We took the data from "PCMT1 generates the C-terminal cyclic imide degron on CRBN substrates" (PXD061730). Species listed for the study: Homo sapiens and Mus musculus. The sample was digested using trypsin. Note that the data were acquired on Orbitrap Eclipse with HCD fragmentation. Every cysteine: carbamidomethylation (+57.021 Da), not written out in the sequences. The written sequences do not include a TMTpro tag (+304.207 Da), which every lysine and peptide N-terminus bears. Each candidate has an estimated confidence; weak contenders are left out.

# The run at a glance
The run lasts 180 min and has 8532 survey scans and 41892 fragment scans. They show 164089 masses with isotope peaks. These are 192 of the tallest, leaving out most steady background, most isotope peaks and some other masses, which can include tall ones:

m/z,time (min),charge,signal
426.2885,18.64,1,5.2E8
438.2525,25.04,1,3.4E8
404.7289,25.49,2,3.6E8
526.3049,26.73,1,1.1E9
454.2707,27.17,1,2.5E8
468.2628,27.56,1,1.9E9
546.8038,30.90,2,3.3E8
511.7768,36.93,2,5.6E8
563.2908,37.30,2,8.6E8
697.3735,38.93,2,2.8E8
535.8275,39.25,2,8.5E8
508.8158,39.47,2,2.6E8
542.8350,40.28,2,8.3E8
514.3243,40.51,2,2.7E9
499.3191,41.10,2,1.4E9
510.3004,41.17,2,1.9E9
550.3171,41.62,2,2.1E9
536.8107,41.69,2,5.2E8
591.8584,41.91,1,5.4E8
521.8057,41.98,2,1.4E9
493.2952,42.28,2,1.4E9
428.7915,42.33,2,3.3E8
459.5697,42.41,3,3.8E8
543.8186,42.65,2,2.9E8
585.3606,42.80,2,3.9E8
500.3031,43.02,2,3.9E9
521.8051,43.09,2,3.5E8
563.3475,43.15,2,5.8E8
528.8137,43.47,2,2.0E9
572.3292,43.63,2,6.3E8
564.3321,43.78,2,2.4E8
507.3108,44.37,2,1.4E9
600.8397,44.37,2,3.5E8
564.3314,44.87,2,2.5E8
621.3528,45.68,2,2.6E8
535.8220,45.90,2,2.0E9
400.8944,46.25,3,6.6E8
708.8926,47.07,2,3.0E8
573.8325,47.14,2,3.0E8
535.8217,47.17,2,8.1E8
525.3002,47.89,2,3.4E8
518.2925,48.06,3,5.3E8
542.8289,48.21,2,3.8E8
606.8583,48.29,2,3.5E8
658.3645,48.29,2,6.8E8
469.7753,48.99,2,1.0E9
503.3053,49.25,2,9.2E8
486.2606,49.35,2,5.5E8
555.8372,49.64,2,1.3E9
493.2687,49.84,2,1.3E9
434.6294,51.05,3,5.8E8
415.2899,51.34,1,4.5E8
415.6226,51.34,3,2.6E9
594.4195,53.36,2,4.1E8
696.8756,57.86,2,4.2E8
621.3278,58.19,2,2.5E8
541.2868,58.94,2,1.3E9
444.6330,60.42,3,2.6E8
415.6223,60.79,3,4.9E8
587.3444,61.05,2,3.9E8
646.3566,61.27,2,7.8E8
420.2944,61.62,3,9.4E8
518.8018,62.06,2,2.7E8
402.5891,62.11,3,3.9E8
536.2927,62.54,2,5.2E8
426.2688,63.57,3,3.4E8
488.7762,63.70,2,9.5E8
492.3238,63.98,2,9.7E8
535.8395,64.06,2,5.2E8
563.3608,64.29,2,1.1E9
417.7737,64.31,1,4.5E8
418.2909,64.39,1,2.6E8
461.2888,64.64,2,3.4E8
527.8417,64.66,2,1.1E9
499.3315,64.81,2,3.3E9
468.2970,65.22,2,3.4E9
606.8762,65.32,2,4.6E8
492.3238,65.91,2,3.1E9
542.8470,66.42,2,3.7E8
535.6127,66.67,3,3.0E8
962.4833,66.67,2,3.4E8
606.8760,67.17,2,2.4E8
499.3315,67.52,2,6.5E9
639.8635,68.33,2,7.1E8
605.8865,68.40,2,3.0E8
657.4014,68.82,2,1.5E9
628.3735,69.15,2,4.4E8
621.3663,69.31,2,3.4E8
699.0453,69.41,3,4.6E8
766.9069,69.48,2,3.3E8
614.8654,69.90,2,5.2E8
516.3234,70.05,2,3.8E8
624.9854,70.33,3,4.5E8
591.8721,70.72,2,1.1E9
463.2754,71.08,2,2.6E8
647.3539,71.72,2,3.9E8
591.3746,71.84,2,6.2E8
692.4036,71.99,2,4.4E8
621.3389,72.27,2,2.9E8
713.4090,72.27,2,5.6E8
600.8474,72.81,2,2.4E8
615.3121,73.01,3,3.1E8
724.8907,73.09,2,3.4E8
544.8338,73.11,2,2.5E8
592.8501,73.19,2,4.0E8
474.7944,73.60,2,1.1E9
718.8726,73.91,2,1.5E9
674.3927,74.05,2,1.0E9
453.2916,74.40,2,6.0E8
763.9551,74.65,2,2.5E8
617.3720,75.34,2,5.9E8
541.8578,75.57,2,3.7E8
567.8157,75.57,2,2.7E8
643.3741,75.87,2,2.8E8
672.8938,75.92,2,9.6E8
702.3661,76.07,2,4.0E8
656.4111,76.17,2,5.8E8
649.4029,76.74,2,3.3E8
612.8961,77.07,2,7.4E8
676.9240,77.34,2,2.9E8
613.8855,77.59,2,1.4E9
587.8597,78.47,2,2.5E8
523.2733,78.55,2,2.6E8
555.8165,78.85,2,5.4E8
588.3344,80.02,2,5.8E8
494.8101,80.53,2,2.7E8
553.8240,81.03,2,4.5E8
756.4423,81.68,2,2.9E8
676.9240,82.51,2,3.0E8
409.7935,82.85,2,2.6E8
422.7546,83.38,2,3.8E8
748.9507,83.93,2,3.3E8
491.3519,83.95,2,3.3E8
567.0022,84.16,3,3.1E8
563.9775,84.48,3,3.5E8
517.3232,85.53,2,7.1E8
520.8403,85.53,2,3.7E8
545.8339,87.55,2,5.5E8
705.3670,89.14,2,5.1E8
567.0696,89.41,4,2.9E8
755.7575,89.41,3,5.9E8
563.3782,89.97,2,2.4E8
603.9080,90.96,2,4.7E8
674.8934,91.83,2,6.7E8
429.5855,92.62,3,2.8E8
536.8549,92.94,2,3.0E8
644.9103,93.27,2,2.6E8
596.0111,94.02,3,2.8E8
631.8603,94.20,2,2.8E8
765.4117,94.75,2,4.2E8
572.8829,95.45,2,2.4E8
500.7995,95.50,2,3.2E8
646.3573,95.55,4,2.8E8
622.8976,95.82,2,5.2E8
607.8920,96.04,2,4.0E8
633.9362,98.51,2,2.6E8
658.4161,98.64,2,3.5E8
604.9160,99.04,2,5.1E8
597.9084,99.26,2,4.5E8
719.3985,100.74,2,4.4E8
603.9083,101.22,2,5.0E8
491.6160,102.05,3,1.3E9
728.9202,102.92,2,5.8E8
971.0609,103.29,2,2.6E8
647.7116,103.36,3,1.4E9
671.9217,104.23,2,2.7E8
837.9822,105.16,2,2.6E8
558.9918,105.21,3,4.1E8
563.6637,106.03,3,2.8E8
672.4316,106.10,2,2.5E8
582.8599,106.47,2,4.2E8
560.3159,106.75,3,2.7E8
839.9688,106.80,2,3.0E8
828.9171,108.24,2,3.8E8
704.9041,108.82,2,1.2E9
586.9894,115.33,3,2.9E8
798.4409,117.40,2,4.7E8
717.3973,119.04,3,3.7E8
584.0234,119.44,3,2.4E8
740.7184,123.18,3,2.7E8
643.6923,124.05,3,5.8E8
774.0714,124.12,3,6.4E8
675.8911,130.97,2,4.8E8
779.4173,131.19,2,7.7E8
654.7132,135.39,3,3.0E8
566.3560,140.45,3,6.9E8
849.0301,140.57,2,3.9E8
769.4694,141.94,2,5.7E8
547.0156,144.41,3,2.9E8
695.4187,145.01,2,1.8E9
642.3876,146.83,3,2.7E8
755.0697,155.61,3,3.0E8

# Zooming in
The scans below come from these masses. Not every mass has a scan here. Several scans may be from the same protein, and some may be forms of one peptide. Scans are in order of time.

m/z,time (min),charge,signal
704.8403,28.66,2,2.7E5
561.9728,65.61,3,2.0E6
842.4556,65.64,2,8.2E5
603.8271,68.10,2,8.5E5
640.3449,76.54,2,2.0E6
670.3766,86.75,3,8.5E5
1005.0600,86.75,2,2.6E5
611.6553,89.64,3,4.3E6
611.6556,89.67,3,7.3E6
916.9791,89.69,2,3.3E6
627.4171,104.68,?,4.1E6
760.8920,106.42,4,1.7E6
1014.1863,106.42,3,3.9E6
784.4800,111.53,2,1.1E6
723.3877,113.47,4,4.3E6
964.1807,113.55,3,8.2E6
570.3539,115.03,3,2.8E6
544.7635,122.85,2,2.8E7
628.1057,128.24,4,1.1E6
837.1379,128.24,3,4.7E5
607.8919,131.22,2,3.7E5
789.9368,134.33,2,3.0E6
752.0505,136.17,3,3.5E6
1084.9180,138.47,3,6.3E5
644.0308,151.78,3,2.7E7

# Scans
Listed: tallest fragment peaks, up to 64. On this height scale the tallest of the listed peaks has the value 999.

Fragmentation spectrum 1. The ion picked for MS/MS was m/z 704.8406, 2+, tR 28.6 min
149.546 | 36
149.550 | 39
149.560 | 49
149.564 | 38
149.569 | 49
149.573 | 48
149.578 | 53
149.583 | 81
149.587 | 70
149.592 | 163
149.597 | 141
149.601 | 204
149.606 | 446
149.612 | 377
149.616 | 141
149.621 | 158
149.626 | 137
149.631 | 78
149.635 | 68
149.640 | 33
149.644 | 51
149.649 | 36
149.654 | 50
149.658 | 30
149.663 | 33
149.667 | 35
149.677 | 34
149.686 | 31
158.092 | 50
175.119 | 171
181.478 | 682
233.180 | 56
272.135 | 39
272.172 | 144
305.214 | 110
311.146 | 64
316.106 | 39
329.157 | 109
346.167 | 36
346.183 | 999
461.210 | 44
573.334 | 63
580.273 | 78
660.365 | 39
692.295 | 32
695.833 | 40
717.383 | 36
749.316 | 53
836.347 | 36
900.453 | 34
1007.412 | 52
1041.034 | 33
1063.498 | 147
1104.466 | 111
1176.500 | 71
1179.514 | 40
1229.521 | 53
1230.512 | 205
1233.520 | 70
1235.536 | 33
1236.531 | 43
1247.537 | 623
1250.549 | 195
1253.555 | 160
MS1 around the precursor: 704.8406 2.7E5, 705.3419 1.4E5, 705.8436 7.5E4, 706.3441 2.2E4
Ranked matches:
1) PGNSGSGSDGNR (99%)
Peak assignments:
175.119 y1
346.183 y3
461.210 y4
692.295 y7
749.316 y8
836.347 y9
1007.412 y11
573.334 b3
660.365 b4
717.383 b5
1063.498 b9
158.092 y1-NH3
272.135 y2-NH3
329.157 y3-NH3
695.833 precursor-H2O 2+
305.214 tag ion

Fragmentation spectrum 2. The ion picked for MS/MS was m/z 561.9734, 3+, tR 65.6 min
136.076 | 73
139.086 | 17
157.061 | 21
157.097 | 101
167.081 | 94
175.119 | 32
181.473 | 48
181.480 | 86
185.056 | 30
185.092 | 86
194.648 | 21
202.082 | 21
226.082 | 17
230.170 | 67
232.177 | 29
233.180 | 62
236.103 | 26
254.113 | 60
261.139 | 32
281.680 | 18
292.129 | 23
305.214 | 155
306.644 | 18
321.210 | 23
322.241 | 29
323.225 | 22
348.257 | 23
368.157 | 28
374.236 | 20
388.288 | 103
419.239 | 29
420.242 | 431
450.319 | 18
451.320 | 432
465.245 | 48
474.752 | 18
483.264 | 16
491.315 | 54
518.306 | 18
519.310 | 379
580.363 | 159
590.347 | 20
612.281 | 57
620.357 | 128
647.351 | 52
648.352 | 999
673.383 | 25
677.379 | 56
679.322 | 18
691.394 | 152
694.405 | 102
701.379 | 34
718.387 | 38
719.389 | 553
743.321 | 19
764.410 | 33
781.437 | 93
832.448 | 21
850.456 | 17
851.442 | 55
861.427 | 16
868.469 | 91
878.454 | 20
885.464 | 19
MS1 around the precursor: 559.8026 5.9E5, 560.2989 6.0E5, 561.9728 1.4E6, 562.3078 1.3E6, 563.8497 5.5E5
Ranked matches:
1) DVEAPSSNEK (99%)
Peak assignments:
451.320 y1
580.363 y2
694.405 y3
781.437 y4
868.469 y5
483.264 y6 2+
420.242 b1
519.310 b2
648.352 b3
719.389 b4
281.680 y2-H2O 2+
677.379 y3-NH3
764.410 y4-NH3
850.456 y5-H2O
851.442 y5-NH3
474.752 y6-NH3 2+
701.379 b4-H2O
885.464 b6-H2O
491.315 a2
620.357 a3
691.394 a4
157.097 int(PS-CO)
167.081 int(PS-H2O)
185.092 int(PS)
202.082 int(SN)
305.214 tag ion

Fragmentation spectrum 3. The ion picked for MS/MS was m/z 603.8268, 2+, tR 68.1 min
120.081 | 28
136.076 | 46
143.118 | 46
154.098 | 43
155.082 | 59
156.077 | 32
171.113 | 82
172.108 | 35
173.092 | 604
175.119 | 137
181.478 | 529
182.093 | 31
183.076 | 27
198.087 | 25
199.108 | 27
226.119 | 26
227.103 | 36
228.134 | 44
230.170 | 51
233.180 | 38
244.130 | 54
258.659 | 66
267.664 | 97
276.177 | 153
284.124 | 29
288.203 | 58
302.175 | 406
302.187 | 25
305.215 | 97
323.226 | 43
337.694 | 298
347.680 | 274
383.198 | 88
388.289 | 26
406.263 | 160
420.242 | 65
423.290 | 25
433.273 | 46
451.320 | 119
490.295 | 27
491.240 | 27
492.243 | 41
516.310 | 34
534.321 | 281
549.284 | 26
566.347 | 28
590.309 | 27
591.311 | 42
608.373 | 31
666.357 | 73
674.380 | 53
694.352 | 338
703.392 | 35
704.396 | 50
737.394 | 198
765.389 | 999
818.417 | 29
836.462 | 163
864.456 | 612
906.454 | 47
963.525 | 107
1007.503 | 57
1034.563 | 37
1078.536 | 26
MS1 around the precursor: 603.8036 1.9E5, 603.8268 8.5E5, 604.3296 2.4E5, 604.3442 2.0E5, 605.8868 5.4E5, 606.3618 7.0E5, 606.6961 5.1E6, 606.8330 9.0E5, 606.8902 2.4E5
Ranked matches:
1) TQCAVVAGP (99%)
Peak assignments:
173.092 y2
244.130 y3
406.263 b1
534.321 b2
694.352 b3
765.389 b4
864.456 b5
963.525 b6
1034.563 b7
155.082 y2-H2O
226.119 y3-H2O
516.310 b2-H2O
666.357 a3
737.394 a4
836.462 a5
143.118 int(AV-CO)
171.113 int(AV)
228.134 int(VAG)
305.215 tag ion

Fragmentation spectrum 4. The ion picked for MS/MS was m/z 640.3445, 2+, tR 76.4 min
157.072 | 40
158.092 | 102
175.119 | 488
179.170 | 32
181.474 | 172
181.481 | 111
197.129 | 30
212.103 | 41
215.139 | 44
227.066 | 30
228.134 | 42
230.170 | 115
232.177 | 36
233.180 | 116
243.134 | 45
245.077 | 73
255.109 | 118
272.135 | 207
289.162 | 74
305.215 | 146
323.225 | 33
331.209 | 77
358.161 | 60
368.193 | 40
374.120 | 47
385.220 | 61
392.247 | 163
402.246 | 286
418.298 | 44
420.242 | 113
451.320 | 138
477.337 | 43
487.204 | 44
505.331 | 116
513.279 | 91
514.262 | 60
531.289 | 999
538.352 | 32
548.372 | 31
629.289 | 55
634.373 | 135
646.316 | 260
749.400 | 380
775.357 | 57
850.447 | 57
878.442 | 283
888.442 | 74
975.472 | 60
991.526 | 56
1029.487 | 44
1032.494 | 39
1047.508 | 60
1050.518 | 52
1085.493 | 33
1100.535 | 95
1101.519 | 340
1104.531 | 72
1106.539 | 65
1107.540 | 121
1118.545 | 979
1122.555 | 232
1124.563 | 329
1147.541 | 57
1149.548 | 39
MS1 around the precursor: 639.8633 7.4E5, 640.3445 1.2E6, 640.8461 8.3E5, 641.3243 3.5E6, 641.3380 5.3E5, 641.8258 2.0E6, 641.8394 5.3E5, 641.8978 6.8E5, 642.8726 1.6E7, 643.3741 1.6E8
Ranked matches:
1) SIEDELNR (85%)
2) SLEDEINR (15%)
Mass alone cannot separate the I and L versions.
Peak assignments (top candidate):
175.119 y1
289.162 y2
402.246 y3
531.289 y4
646.316 y5
775.357 y6
888.442 y7
392.247 b1
505.331 b2
634.373 b3
749.400 b4
878.442 b5
991.526 b6
158.092 y1-NH3
272.135 y2-NH3
385.220 y3-NH3
513.279 y4-H2O
514.262 y4-NH3
629.289 y5-NH3
477.337 a2
850.447 a5
215.139 int(IE-CO)
227.066 int(ED-H2O)
228.134 int(LN)
243.134 int(IE)
245.077 int(ED)
358.161 int(IED)
374.120 int(EDE)
487.204 int(IEDE)
305.215 tag ion

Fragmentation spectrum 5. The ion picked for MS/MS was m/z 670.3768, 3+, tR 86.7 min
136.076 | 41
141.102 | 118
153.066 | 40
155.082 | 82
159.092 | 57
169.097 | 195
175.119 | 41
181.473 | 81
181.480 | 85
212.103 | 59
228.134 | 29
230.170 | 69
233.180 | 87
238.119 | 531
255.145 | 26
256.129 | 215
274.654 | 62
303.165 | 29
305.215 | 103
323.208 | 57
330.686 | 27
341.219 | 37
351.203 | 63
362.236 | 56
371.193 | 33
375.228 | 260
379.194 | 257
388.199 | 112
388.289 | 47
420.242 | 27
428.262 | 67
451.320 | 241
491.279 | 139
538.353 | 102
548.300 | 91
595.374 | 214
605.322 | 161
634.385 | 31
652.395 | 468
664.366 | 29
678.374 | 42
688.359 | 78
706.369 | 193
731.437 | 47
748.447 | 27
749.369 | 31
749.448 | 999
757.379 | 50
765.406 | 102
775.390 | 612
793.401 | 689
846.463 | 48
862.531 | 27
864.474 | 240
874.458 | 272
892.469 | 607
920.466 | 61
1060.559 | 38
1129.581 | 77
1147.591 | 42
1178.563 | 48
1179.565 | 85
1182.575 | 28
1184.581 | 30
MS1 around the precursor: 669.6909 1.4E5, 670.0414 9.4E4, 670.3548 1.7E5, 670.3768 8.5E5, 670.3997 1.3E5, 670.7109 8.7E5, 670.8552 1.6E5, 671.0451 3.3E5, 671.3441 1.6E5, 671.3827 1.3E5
Ranked matches:
1) GEGGTSVPASLPGGSK (99%)
Peak assignments:
451.320 y1
538.353 y2
595.374 y3
652.395 y4
749.448 y5
375.228 y5 2+
862.531 y6
362.236 b1
491.279 b2
548.300 b3
605.322 b4
706.369 b5
793.401 b6
892.469 b7
1060.559 b9
1147.591 b10
634.385 y4-H2O
731.437 y5-H2O
688.359 b5-H2O
775.390 b6-H2O
874.458 b7-H2O
1129.581 b10-H2O
678.374 a5
765.406 a6
864.474 a7
141.102 int(PA-CO)
155.082 int(PG)
169.097 int(PA)
212.103 int(PGG)
238.119 int(PAS-H2O)
256.129 int(PAS)
305.215 tag ion

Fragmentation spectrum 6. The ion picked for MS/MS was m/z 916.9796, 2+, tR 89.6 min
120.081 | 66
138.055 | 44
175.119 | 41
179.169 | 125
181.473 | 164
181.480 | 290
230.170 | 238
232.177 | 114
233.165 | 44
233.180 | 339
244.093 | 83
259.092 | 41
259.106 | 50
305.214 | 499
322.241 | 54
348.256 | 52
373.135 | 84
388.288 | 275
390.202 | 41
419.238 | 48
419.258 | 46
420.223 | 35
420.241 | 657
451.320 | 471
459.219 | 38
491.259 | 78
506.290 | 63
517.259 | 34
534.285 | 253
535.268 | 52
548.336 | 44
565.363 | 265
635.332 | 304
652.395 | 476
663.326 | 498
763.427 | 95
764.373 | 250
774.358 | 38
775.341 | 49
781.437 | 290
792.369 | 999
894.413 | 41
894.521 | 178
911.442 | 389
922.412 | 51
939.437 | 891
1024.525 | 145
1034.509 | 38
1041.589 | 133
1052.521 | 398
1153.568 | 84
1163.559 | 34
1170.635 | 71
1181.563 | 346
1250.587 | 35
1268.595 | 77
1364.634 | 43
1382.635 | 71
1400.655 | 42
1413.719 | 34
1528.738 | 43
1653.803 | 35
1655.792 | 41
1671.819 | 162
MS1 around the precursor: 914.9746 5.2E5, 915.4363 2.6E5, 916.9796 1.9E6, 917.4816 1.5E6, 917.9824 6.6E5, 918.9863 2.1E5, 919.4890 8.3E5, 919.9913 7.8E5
Ranked matches:
1) DNEEFLESNK (99%)
Peak assignments:
451.320 y1
565.363 y2
652.395 y3
781.437 y4
894.521 y5
1041.589 y6
1170.635 y7
1413.719 y9
420.241 b1
534.285 b2
663.326 b3
792.369 b4
939.437 b5
1052.521 b6
1181.563 b7
1268.595 b8
1382.635 b9
548.336 y2-NH3
763.427 y4-H2O
517.259 b2-NH3
774.358 b4-H2O
775.341 b4-NH3
922.412 b5-NH3
1034.509 b6-H2O
1163.559 b7-H2O
1250.587 b8-H2O
1364.634 b9-H2O
506.290 a2
635.332 a3
764.373 a4
911.442 a5
1024.525 a6
1153.568 a7
244.093 int(NE)
259.092 int(EE)
373.135 int(NEE)
390.202 int(EFL)
120.081 F immonium
305.214 tag ion

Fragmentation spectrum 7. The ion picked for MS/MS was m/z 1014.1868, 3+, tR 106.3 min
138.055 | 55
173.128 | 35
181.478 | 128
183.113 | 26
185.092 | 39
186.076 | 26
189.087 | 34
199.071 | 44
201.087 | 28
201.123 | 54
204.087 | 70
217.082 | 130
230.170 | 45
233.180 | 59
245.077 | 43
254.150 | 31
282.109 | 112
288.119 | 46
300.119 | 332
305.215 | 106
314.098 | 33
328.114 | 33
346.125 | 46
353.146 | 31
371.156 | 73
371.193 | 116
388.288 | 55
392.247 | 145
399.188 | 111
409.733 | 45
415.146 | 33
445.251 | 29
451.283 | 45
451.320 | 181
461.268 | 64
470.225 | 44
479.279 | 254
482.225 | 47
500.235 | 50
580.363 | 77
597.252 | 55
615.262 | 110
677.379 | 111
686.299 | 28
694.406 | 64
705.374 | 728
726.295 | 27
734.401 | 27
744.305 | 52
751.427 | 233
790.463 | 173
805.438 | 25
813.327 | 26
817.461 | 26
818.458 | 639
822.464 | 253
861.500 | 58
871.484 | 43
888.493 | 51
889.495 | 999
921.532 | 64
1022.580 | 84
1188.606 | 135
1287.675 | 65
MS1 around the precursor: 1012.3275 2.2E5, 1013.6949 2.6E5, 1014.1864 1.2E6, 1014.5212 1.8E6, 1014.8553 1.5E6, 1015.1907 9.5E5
Ranked matches:
1) SSPEIAPSDVTDESEAVTVAGNEK (99%)
Peak assignments:
451.320 y1
580.363 y2
694.406 y3
751.427 y4
822.464 y5
921.532 y6
461.268 y6 2+
1022.580 y7
392.247 b1
479.279 b2
705.374 b4
818.458 b5
889.495 b6
1188.606 b9
1287.675 b10
677.379 y3-NH3
734.401 y4-NH3
805.438 y5-NH3
871.484 b6-H2O
451.283 a2
790.463 a5
861.500 a6
173.128 int(VT-CO)
183.113 int(VT-H2O)
185.092 int(SP)
189.087 int(TD-CO)
199.071 int(TD-H2O)
201.087 int(EA)
201.123 int(VT)
217.082 int(TD)
245.077 int(DE)
282.109 int(PSD-H2O)
288.119 int(SEA)
300.119 int(PSD)
328.114 int(TDE-H2O)
346.125 int(TDE)
371.156 int(APSD)
399.188 int(PSDV)
500.235 int(PSDVT)
615.262 int(PSDVTD)
305.215 tag ion

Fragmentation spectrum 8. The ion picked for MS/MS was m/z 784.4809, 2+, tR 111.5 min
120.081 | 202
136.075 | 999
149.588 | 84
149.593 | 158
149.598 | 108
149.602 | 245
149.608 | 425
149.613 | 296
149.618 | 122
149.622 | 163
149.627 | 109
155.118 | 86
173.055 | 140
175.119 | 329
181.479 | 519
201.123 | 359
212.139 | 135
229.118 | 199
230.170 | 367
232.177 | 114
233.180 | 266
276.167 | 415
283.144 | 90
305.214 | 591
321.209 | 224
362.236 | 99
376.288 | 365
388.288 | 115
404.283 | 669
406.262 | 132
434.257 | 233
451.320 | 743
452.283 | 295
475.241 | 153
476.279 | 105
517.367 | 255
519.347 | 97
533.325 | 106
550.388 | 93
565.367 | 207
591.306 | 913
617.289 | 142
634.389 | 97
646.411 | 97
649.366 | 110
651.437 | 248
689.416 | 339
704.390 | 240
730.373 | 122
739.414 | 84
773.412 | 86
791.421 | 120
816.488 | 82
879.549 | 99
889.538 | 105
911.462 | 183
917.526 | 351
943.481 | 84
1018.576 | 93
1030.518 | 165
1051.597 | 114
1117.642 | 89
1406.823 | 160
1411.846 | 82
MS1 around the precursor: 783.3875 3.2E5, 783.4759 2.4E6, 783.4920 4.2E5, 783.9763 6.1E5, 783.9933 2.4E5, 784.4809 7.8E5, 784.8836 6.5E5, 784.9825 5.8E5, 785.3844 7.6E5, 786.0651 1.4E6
Ranked matches:
1) VIGDLDTVK (99%)
Peak assignments:
451.320 y1
550.388 y2
651.437 y3
879.549 y5
1051.597 y7
404.283 b1
517.367 b2
689.416 b4
917.526 b6
1018.576 b7
1117.642 b8
376.288 a1
305.214 tag ion

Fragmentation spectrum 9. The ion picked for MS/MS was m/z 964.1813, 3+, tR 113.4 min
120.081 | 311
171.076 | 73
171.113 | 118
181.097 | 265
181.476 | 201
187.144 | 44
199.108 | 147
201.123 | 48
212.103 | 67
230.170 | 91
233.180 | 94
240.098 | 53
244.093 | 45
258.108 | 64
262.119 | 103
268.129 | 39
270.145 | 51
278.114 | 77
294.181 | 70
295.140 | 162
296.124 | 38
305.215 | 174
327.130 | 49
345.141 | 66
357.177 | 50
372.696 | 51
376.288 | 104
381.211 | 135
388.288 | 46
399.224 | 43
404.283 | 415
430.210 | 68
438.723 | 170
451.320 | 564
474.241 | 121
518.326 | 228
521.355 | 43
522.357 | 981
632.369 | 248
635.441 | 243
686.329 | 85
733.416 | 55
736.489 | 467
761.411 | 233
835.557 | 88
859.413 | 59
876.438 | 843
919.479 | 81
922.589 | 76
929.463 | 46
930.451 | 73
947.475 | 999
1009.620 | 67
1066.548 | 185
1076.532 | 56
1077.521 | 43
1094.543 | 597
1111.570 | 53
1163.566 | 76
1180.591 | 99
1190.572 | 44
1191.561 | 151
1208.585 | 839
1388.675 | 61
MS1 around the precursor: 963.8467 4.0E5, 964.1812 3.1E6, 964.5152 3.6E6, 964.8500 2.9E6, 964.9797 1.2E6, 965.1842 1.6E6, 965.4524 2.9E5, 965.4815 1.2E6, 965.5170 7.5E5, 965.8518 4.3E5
Ranked matches:
1) VNNEDAFNPTISSSTSSVTIAK (99%)
Peak assignments:
451.320 y1
522.357 y2
635.441 y3
736.489 y4
835.557 y5
922.589 y6
1009.620 y7
404.283 b1
518.326 b2
632.369 b3
761.411 b4
876.438 b5
947.475 b6
1094.543 b7
1208.585 b8
859.413 b5-NH3
929.463 b6-H2O
930.451 b6-NH3
1076.532 b7-H2O
1077.521 b7-NH3
1190.572 b8-H2O
1191.561 b8-NH3
1388.675 b10-H2O
376.288 a1
733.416 a4
919.479 a6
1066.548 a7
1180.591 a8
171.113 int(PT-CO)
181.097 int(PT-H2O)
199.108 int(PT)
201.123 int(IS)
212.103 int(NP)
244.093 int(NE)
262.119 int(FN)
399.224 int(PTIS)
430.210 int(AFNP)
120.081 F immonium
305.215 tag ion

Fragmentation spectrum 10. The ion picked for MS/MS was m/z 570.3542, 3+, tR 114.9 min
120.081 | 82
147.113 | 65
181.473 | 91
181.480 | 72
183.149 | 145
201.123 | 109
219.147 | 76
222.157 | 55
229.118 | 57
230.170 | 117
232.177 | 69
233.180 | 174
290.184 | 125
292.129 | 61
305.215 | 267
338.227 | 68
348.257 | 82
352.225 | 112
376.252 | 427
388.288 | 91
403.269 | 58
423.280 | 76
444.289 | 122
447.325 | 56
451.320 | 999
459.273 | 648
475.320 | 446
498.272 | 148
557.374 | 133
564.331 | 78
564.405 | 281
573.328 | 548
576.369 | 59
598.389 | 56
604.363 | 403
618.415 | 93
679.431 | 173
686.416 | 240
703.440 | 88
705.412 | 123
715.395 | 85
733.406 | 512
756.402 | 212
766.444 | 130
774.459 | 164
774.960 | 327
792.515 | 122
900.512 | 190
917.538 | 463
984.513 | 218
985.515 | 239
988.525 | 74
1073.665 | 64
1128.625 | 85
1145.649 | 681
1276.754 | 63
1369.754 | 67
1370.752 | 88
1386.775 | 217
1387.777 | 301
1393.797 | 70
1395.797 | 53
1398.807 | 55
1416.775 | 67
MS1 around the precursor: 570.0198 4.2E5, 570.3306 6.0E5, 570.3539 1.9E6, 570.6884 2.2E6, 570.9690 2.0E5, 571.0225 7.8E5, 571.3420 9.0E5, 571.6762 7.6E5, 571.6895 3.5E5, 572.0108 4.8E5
Ranked matches:
1) RLEVDIDIK (99%)
Peak assignments:
451.320 y1
564.405 y2
679.431 y3
792.515 y4
703.440 b3
352.225 b3 2+
917.538 b5
459.273 b5 2+
1145.649 b7
573.328 b7 2+
557.374 b2-NH3
686.416 b3-NH3
900.512 b5-NH3
1128.625 b7-NH3
201.123 int(EV-CO)
229.118 int(EV)
305.215 tag ion

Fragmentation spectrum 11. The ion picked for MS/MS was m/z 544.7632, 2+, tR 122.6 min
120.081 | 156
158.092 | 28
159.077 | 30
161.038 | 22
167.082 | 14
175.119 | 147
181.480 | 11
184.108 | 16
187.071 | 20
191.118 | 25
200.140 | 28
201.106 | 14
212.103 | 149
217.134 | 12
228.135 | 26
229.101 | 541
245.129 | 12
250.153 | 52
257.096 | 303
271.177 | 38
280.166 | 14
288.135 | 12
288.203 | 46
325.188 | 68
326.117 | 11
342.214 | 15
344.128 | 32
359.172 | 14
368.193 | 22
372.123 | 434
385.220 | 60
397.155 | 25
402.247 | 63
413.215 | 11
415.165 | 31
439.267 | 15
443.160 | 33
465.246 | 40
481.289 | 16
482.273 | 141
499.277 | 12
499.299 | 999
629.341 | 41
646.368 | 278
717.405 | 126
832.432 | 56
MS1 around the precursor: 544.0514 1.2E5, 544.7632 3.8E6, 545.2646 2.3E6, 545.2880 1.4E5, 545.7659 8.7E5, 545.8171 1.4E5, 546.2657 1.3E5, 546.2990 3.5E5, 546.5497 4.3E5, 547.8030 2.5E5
Ranked matches: no reliable match

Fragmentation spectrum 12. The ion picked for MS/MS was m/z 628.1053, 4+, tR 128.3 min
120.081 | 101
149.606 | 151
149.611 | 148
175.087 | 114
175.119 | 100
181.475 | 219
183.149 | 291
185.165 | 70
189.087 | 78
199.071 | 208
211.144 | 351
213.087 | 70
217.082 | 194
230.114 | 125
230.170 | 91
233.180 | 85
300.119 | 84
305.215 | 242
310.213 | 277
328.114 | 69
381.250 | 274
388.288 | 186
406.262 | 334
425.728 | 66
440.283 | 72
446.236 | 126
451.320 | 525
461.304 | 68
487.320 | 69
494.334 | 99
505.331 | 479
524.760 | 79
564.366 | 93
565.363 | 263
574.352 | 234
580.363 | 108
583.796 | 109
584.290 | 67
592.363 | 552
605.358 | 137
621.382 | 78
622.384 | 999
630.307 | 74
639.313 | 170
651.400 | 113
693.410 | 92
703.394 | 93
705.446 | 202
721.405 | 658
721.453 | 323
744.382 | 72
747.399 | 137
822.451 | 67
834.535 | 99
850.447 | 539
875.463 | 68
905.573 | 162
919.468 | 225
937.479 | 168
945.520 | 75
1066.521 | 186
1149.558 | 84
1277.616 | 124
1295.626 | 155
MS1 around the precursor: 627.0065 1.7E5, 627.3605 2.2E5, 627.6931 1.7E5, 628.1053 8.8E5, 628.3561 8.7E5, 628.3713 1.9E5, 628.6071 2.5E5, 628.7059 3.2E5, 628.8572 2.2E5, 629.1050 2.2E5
Ranked matches:
1) TVSEESETQPLVALVGNK (99%)
Peak assignments:
451.320 y1
565.363 y2
622.384 y3
721.453 y4
834.535 y5
905.573 y6
406.262 b1
505.331 b2
592.363 b3
721.405 b4
850.447 b5
937.479 b6
1066.521 b7
1295.626 b9
605.358 y3-NH3
487.320 b2-H2O
574.352 b3-H2O
703.394 b4-H2O
919.468 b6-H2O
1149.558 b8-H2O
1277.616 b9-H2O
564.366 a3
693.410 a4
822.451 a5
183.149 int(PL-CO)
189.087 int(SE-CO)
199.071 int(SE-H2O)
211.144 int(PL)
217.082 int(SE)
230.114 int(TQ)
310.213 int(PLV)
381.250 int(PLVA)
494.334 int(PLVAL)
305.215 tag ion

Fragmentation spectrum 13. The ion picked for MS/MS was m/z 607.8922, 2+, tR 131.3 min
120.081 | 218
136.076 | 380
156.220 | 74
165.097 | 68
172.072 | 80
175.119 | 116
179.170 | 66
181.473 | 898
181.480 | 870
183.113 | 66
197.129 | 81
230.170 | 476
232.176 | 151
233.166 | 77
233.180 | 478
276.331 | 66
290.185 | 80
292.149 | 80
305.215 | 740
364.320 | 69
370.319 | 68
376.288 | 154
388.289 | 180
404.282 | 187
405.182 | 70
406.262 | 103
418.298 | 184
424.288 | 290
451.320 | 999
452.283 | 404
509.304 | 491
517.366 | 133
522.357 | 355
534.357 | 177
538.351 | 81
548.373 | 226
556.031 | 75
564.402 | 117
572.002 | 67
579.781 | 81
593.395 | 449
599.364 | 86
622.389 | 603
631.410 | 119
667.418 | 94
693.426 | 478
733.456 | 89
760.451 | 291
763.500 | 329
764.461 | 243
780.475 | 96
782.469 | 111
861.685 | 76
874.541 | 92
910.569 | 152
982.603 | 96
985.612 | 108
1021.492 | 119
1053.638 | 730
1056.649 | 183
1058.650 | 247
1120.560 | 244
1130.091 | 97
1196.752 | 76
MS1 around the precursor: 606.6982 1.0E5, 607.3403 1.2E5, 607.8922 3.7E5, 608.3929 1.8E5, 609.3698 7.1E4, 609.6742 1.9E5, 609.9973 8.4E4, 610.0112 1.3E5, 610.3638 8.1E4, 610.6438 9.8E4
Ranked matches: unknown

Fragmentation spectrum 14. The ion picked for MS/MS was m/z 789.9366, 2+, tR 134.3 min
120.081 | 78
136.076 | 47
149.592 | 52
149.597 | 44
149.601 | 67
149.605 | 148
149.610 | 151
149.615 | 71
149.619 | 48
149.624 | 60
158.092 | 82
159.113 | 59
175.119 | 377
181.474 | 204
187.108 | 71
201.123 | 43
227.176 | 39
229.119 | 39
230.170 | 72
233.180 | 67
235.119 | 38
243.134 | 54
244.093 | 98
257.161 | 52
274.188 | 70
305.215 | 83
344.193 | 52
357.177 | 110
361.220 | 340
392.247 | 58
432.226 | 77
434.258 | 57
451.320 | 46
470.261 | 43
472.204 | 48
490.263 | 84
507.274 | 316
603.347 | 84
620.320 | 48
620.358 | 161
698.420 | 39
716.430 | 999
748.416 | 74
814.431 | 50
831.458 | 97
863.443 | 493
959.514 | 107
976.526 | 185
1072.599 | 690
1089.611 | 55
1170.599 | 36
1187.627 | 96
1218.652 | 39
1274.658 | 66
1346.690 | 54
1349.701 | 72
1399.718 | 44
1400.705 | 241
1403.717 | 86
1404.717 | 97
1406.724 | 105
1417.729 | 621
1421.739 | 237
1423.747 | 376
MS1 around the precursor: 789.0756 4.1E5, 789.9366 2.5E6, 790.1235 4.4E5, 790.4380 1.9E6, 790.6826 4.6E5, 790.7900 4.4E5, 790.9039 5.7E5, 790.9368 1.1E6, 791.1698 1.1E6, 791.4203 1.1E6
Ranked matches:
1) SDIQDLLESVR (99%)
Peak assignments:
175.119 y1
274.188 y2
361.220 y3
490.263 y4
603.347 y5
716.430 y6
831.458 y7
959.514 y8
1072.599 y9
1187.627 y10
392.247 b1
507.274 b2
620.358 b3
748.416 b4
863.443 b5
976.526 b6
1089.611 b7
1218.652 b8
158.092 y1-NH3
257.161 y2-NH3
344.193 y3-NH3
698.420 y6-H2O
814.431 y7-NH3
1170.599 y10-NH3
159.113 int(SV-CO)
187.108 int(SV)
201.123 int(DI-CO)
227.176 int(LL)
229.119 int(DI)
243.134 int(LE)
244.093 int(QD)
357.177 int(DIQ)
470.261 int(IQDL)
472.204 int(DIQD)
305.215 tag ion

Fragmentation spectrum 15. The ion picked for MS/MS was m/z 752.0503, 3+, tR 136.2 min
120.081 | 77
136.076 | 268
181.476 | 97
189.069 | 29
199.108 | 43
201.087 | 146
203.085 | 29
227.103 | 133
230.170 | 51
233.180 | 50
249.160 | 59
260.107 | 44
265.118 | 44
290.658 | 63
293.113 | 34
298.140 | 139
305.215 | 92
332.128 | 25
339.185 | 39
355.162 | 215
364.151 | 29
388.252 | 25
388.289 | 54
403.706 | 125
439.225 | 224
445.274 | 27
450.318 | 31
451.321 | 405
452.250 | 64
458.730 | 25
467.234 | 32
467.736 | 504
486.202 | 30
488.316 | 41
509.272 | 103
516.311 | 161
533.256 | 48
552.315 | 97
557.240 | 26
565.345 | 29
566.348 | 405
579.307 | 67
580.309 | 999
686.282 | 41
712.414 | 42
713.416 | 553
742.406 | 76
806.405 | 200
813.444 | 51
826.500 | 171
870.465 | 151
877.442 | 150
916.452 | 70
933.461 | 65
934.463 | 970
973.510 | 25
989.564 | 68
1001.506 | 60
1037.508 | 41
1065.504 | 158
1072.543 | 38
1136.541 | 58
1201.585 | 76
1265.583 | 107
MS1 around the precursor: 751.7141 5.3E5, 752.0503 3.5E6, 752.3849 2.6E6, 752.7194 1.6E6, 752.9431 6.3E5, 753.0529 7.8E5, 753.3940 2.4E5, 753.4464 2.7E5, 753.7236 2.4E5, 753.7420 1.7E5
Ranked matches:
1) M[+15.9949]GAPEAGMAEYLFDK (99%)
Peak assignments:
451.321 y1
566.348 y2
713.416 y3
826.500 y4
989.564 y5
452.250 b1
509.272 b2
580.309 b3
806.405 b5
877.442 b6
934.463 b7
1065.504 b8
1136.541 b9
1265.583 b10
445.274 b2-CH4SO
516.311 b3-CH4SO
742.406 b5-CH4SO
813.444 b6-CH4SO
870.465 b7-CH4SO
916.452 b7-H2O
1001.506 b8-CH4SO
1072.543 b9-CH4SO
1201.585 b10-CH4SO
552.315 a3
1037.508 a8
189.069 int(GM)
199.108 int(PE-CO)
201.087 int(EA)
203.085 int(MA)
227.103 int(PE)
260.107 int(AGM)
265.118 int(EY-CO)
293.113 int(EY)
298.140 int(APE)
332.128 int(MAE)
355.162 int(GAPE)
364.151 int(AEY)
486.202 int(PEAGM)
557.240 int(PEAGMA)
120.081 F immonium
136.076 Y immonium
305.215 tag ion

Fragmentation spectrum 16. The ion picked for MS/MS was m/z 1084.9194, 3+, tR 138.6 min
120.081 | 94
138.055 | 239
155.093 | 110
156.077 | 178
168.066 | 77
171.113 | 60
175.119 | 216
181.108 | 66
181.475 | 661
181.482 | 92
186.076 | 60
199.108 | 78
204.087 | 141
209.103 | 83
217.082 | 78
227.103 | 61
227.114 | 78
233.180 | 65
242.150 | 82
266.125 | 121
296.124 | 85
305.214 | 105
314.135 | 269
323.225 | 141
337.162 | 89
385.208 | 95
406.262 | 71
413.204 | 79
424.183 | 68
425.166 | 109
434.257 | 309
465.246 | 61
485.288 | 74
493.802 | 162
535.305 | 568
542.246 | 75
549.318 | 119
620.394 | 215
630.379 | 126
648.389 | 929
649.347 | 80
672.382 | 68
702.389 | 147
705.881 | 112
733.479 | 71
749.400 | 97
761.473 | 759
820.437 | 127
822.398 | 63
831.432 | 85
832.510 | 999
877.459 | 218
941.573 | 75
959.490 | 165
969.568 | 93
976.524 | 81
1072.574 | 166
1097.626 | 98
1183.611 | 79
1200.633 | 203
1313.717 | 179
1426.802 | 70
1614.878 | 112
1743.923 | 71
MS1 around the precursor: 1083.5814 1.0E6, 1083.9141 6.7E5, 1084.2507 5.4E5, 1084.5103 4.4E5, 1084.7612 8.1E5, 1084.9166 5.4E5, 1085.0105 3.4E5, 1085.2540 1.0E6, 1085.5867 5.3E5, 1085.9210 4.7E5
Ranked matches:
1) ETIIAHQPTDVESTLLQLQEQNTAIR (99%)
Peak assignments:
175.119 y1
702.389 y6
831.432 y7
959.490 y8
1072.574 y9
1200.633 y10
1313.717 y11
1426.802 y12
1614.878 y14
1743.923 y15
434.257 b1
535.305 b2
648.389 b3
761.473 b4
832.510 b5
969.568 b6
485.288 b6 2+
1097.626 b7
549.318 b7 2+
705.881 b10 2+
1183.611 y10-NH3
630.379 b3-H2O
406.262 a1
620.394 a3
733.479 a4
941.573 a6
171.113 int(PT-CO)
181.108 int(AH-CO)
199.108 int(PT)
209.103 int(AH)
217.082 int(TD)
242.150 int(LQ)
266.125 int(HQ)
296.124 int(PTD-H2O)
314.135 int(PTD)
337.162 int(AHQ)
413.204 int(PTDV)
542.246 int(PTDVE)
305.214 tag ion

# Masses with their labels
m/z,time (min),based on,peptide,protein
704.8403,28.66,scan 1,PGNSGSGSDGNR,Fga
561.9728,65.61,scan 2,DVEAPSSNEK,Npc1
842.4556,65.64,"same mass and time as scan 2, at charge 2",DVEAPSSNEK,Npc1
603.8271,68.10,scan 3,TQCAVVAGP,Adgrl3
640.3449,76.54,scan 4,SIEDELNR,Npc1 (or a close relative)
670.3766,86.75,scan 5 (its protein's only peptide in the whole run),GEGGTSVPASLPGGSK,Znf385a (rests on one peptide)
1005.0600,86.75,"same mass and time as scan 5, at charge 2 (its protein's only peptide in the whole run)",GEGGTSVPASLPGGSK,Znf385a (rests on one peptide)
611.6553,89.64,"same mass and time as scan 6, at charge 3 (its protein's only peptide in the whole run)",DNEEFLESNK,Cp (rests on one peptide)
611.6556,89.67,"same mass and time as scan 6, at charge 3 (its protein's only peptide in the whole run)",DNEEFLESNK,Cp (rests on one peptide)
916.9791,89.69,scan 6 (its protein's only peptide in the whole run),DNEEFLESNK,Cp (rests on one peptide)
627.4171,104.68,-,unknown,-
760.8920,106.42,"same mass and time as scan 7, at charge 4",SSPEIAPSDVTDESEAVTVAGNEK,Eps15
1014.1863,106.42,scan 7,SSPEIAPSDVTDESEAVTVAGNEK,Eps15
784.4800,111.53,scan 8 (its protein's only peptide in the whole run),VIGDLDTVK,Mib2 (rests on one peptide)
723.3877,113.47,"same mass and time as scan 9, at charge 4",VNNEDAFNPTISSSTSSVTIAK,Eps15
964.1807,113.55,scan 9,VNNEDAFNPTISSSTSSVTIAK,Eps15
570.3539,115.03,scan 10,RLEVDIDIK,Fga
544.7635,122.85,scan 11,unknown,-
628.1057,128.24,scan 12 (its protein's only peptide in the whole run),TVSEESETQPLVALVGNK,Rab28 (rests on one peptide)
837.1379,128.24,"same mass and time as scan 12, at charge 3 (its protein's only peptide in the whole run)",TVSEESETQPLVALVGNK,Rab28 (rests on one peptide)
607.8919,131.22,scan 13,unknown,-
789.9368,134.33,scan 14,SDIQDLLESVR,Specc1l
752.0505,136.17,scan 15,M[+15.9949]GAPEAGMAEYLFDK,Fth1
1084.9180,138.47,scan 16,ETIIAHQPTDVESTLLQLQEQNTAIR,Specc1l
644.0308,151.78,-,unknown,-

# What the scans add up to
- Scans 1 and 10: 2 peptides of Fibrinogen alpha chain (Fga, E9PV24). These scans cover residues 169-177 and 312-323 of its 789 residues.
- Scans 2 and 4: 2 peptides of NPC intracellular cholesterol transporter 1 (Npc1, O35604). These scans cover residues 162-171 and 608-615 of its 1277 residues. 1 of the peptides could also come from a close relative.
- Scans 7 and 9: 2 peptides of Epidermal growth factor receptor substrate 15 (Eps15, P42567). These scans cover residues 561-584 and 735-756 of its 897 residues.
- Scans 14 and 16: 2 peptides of Cytospin-A (Specc1l, Q2KN98). These scans cover residues 230-255 and 604-614 of its 1118 residues.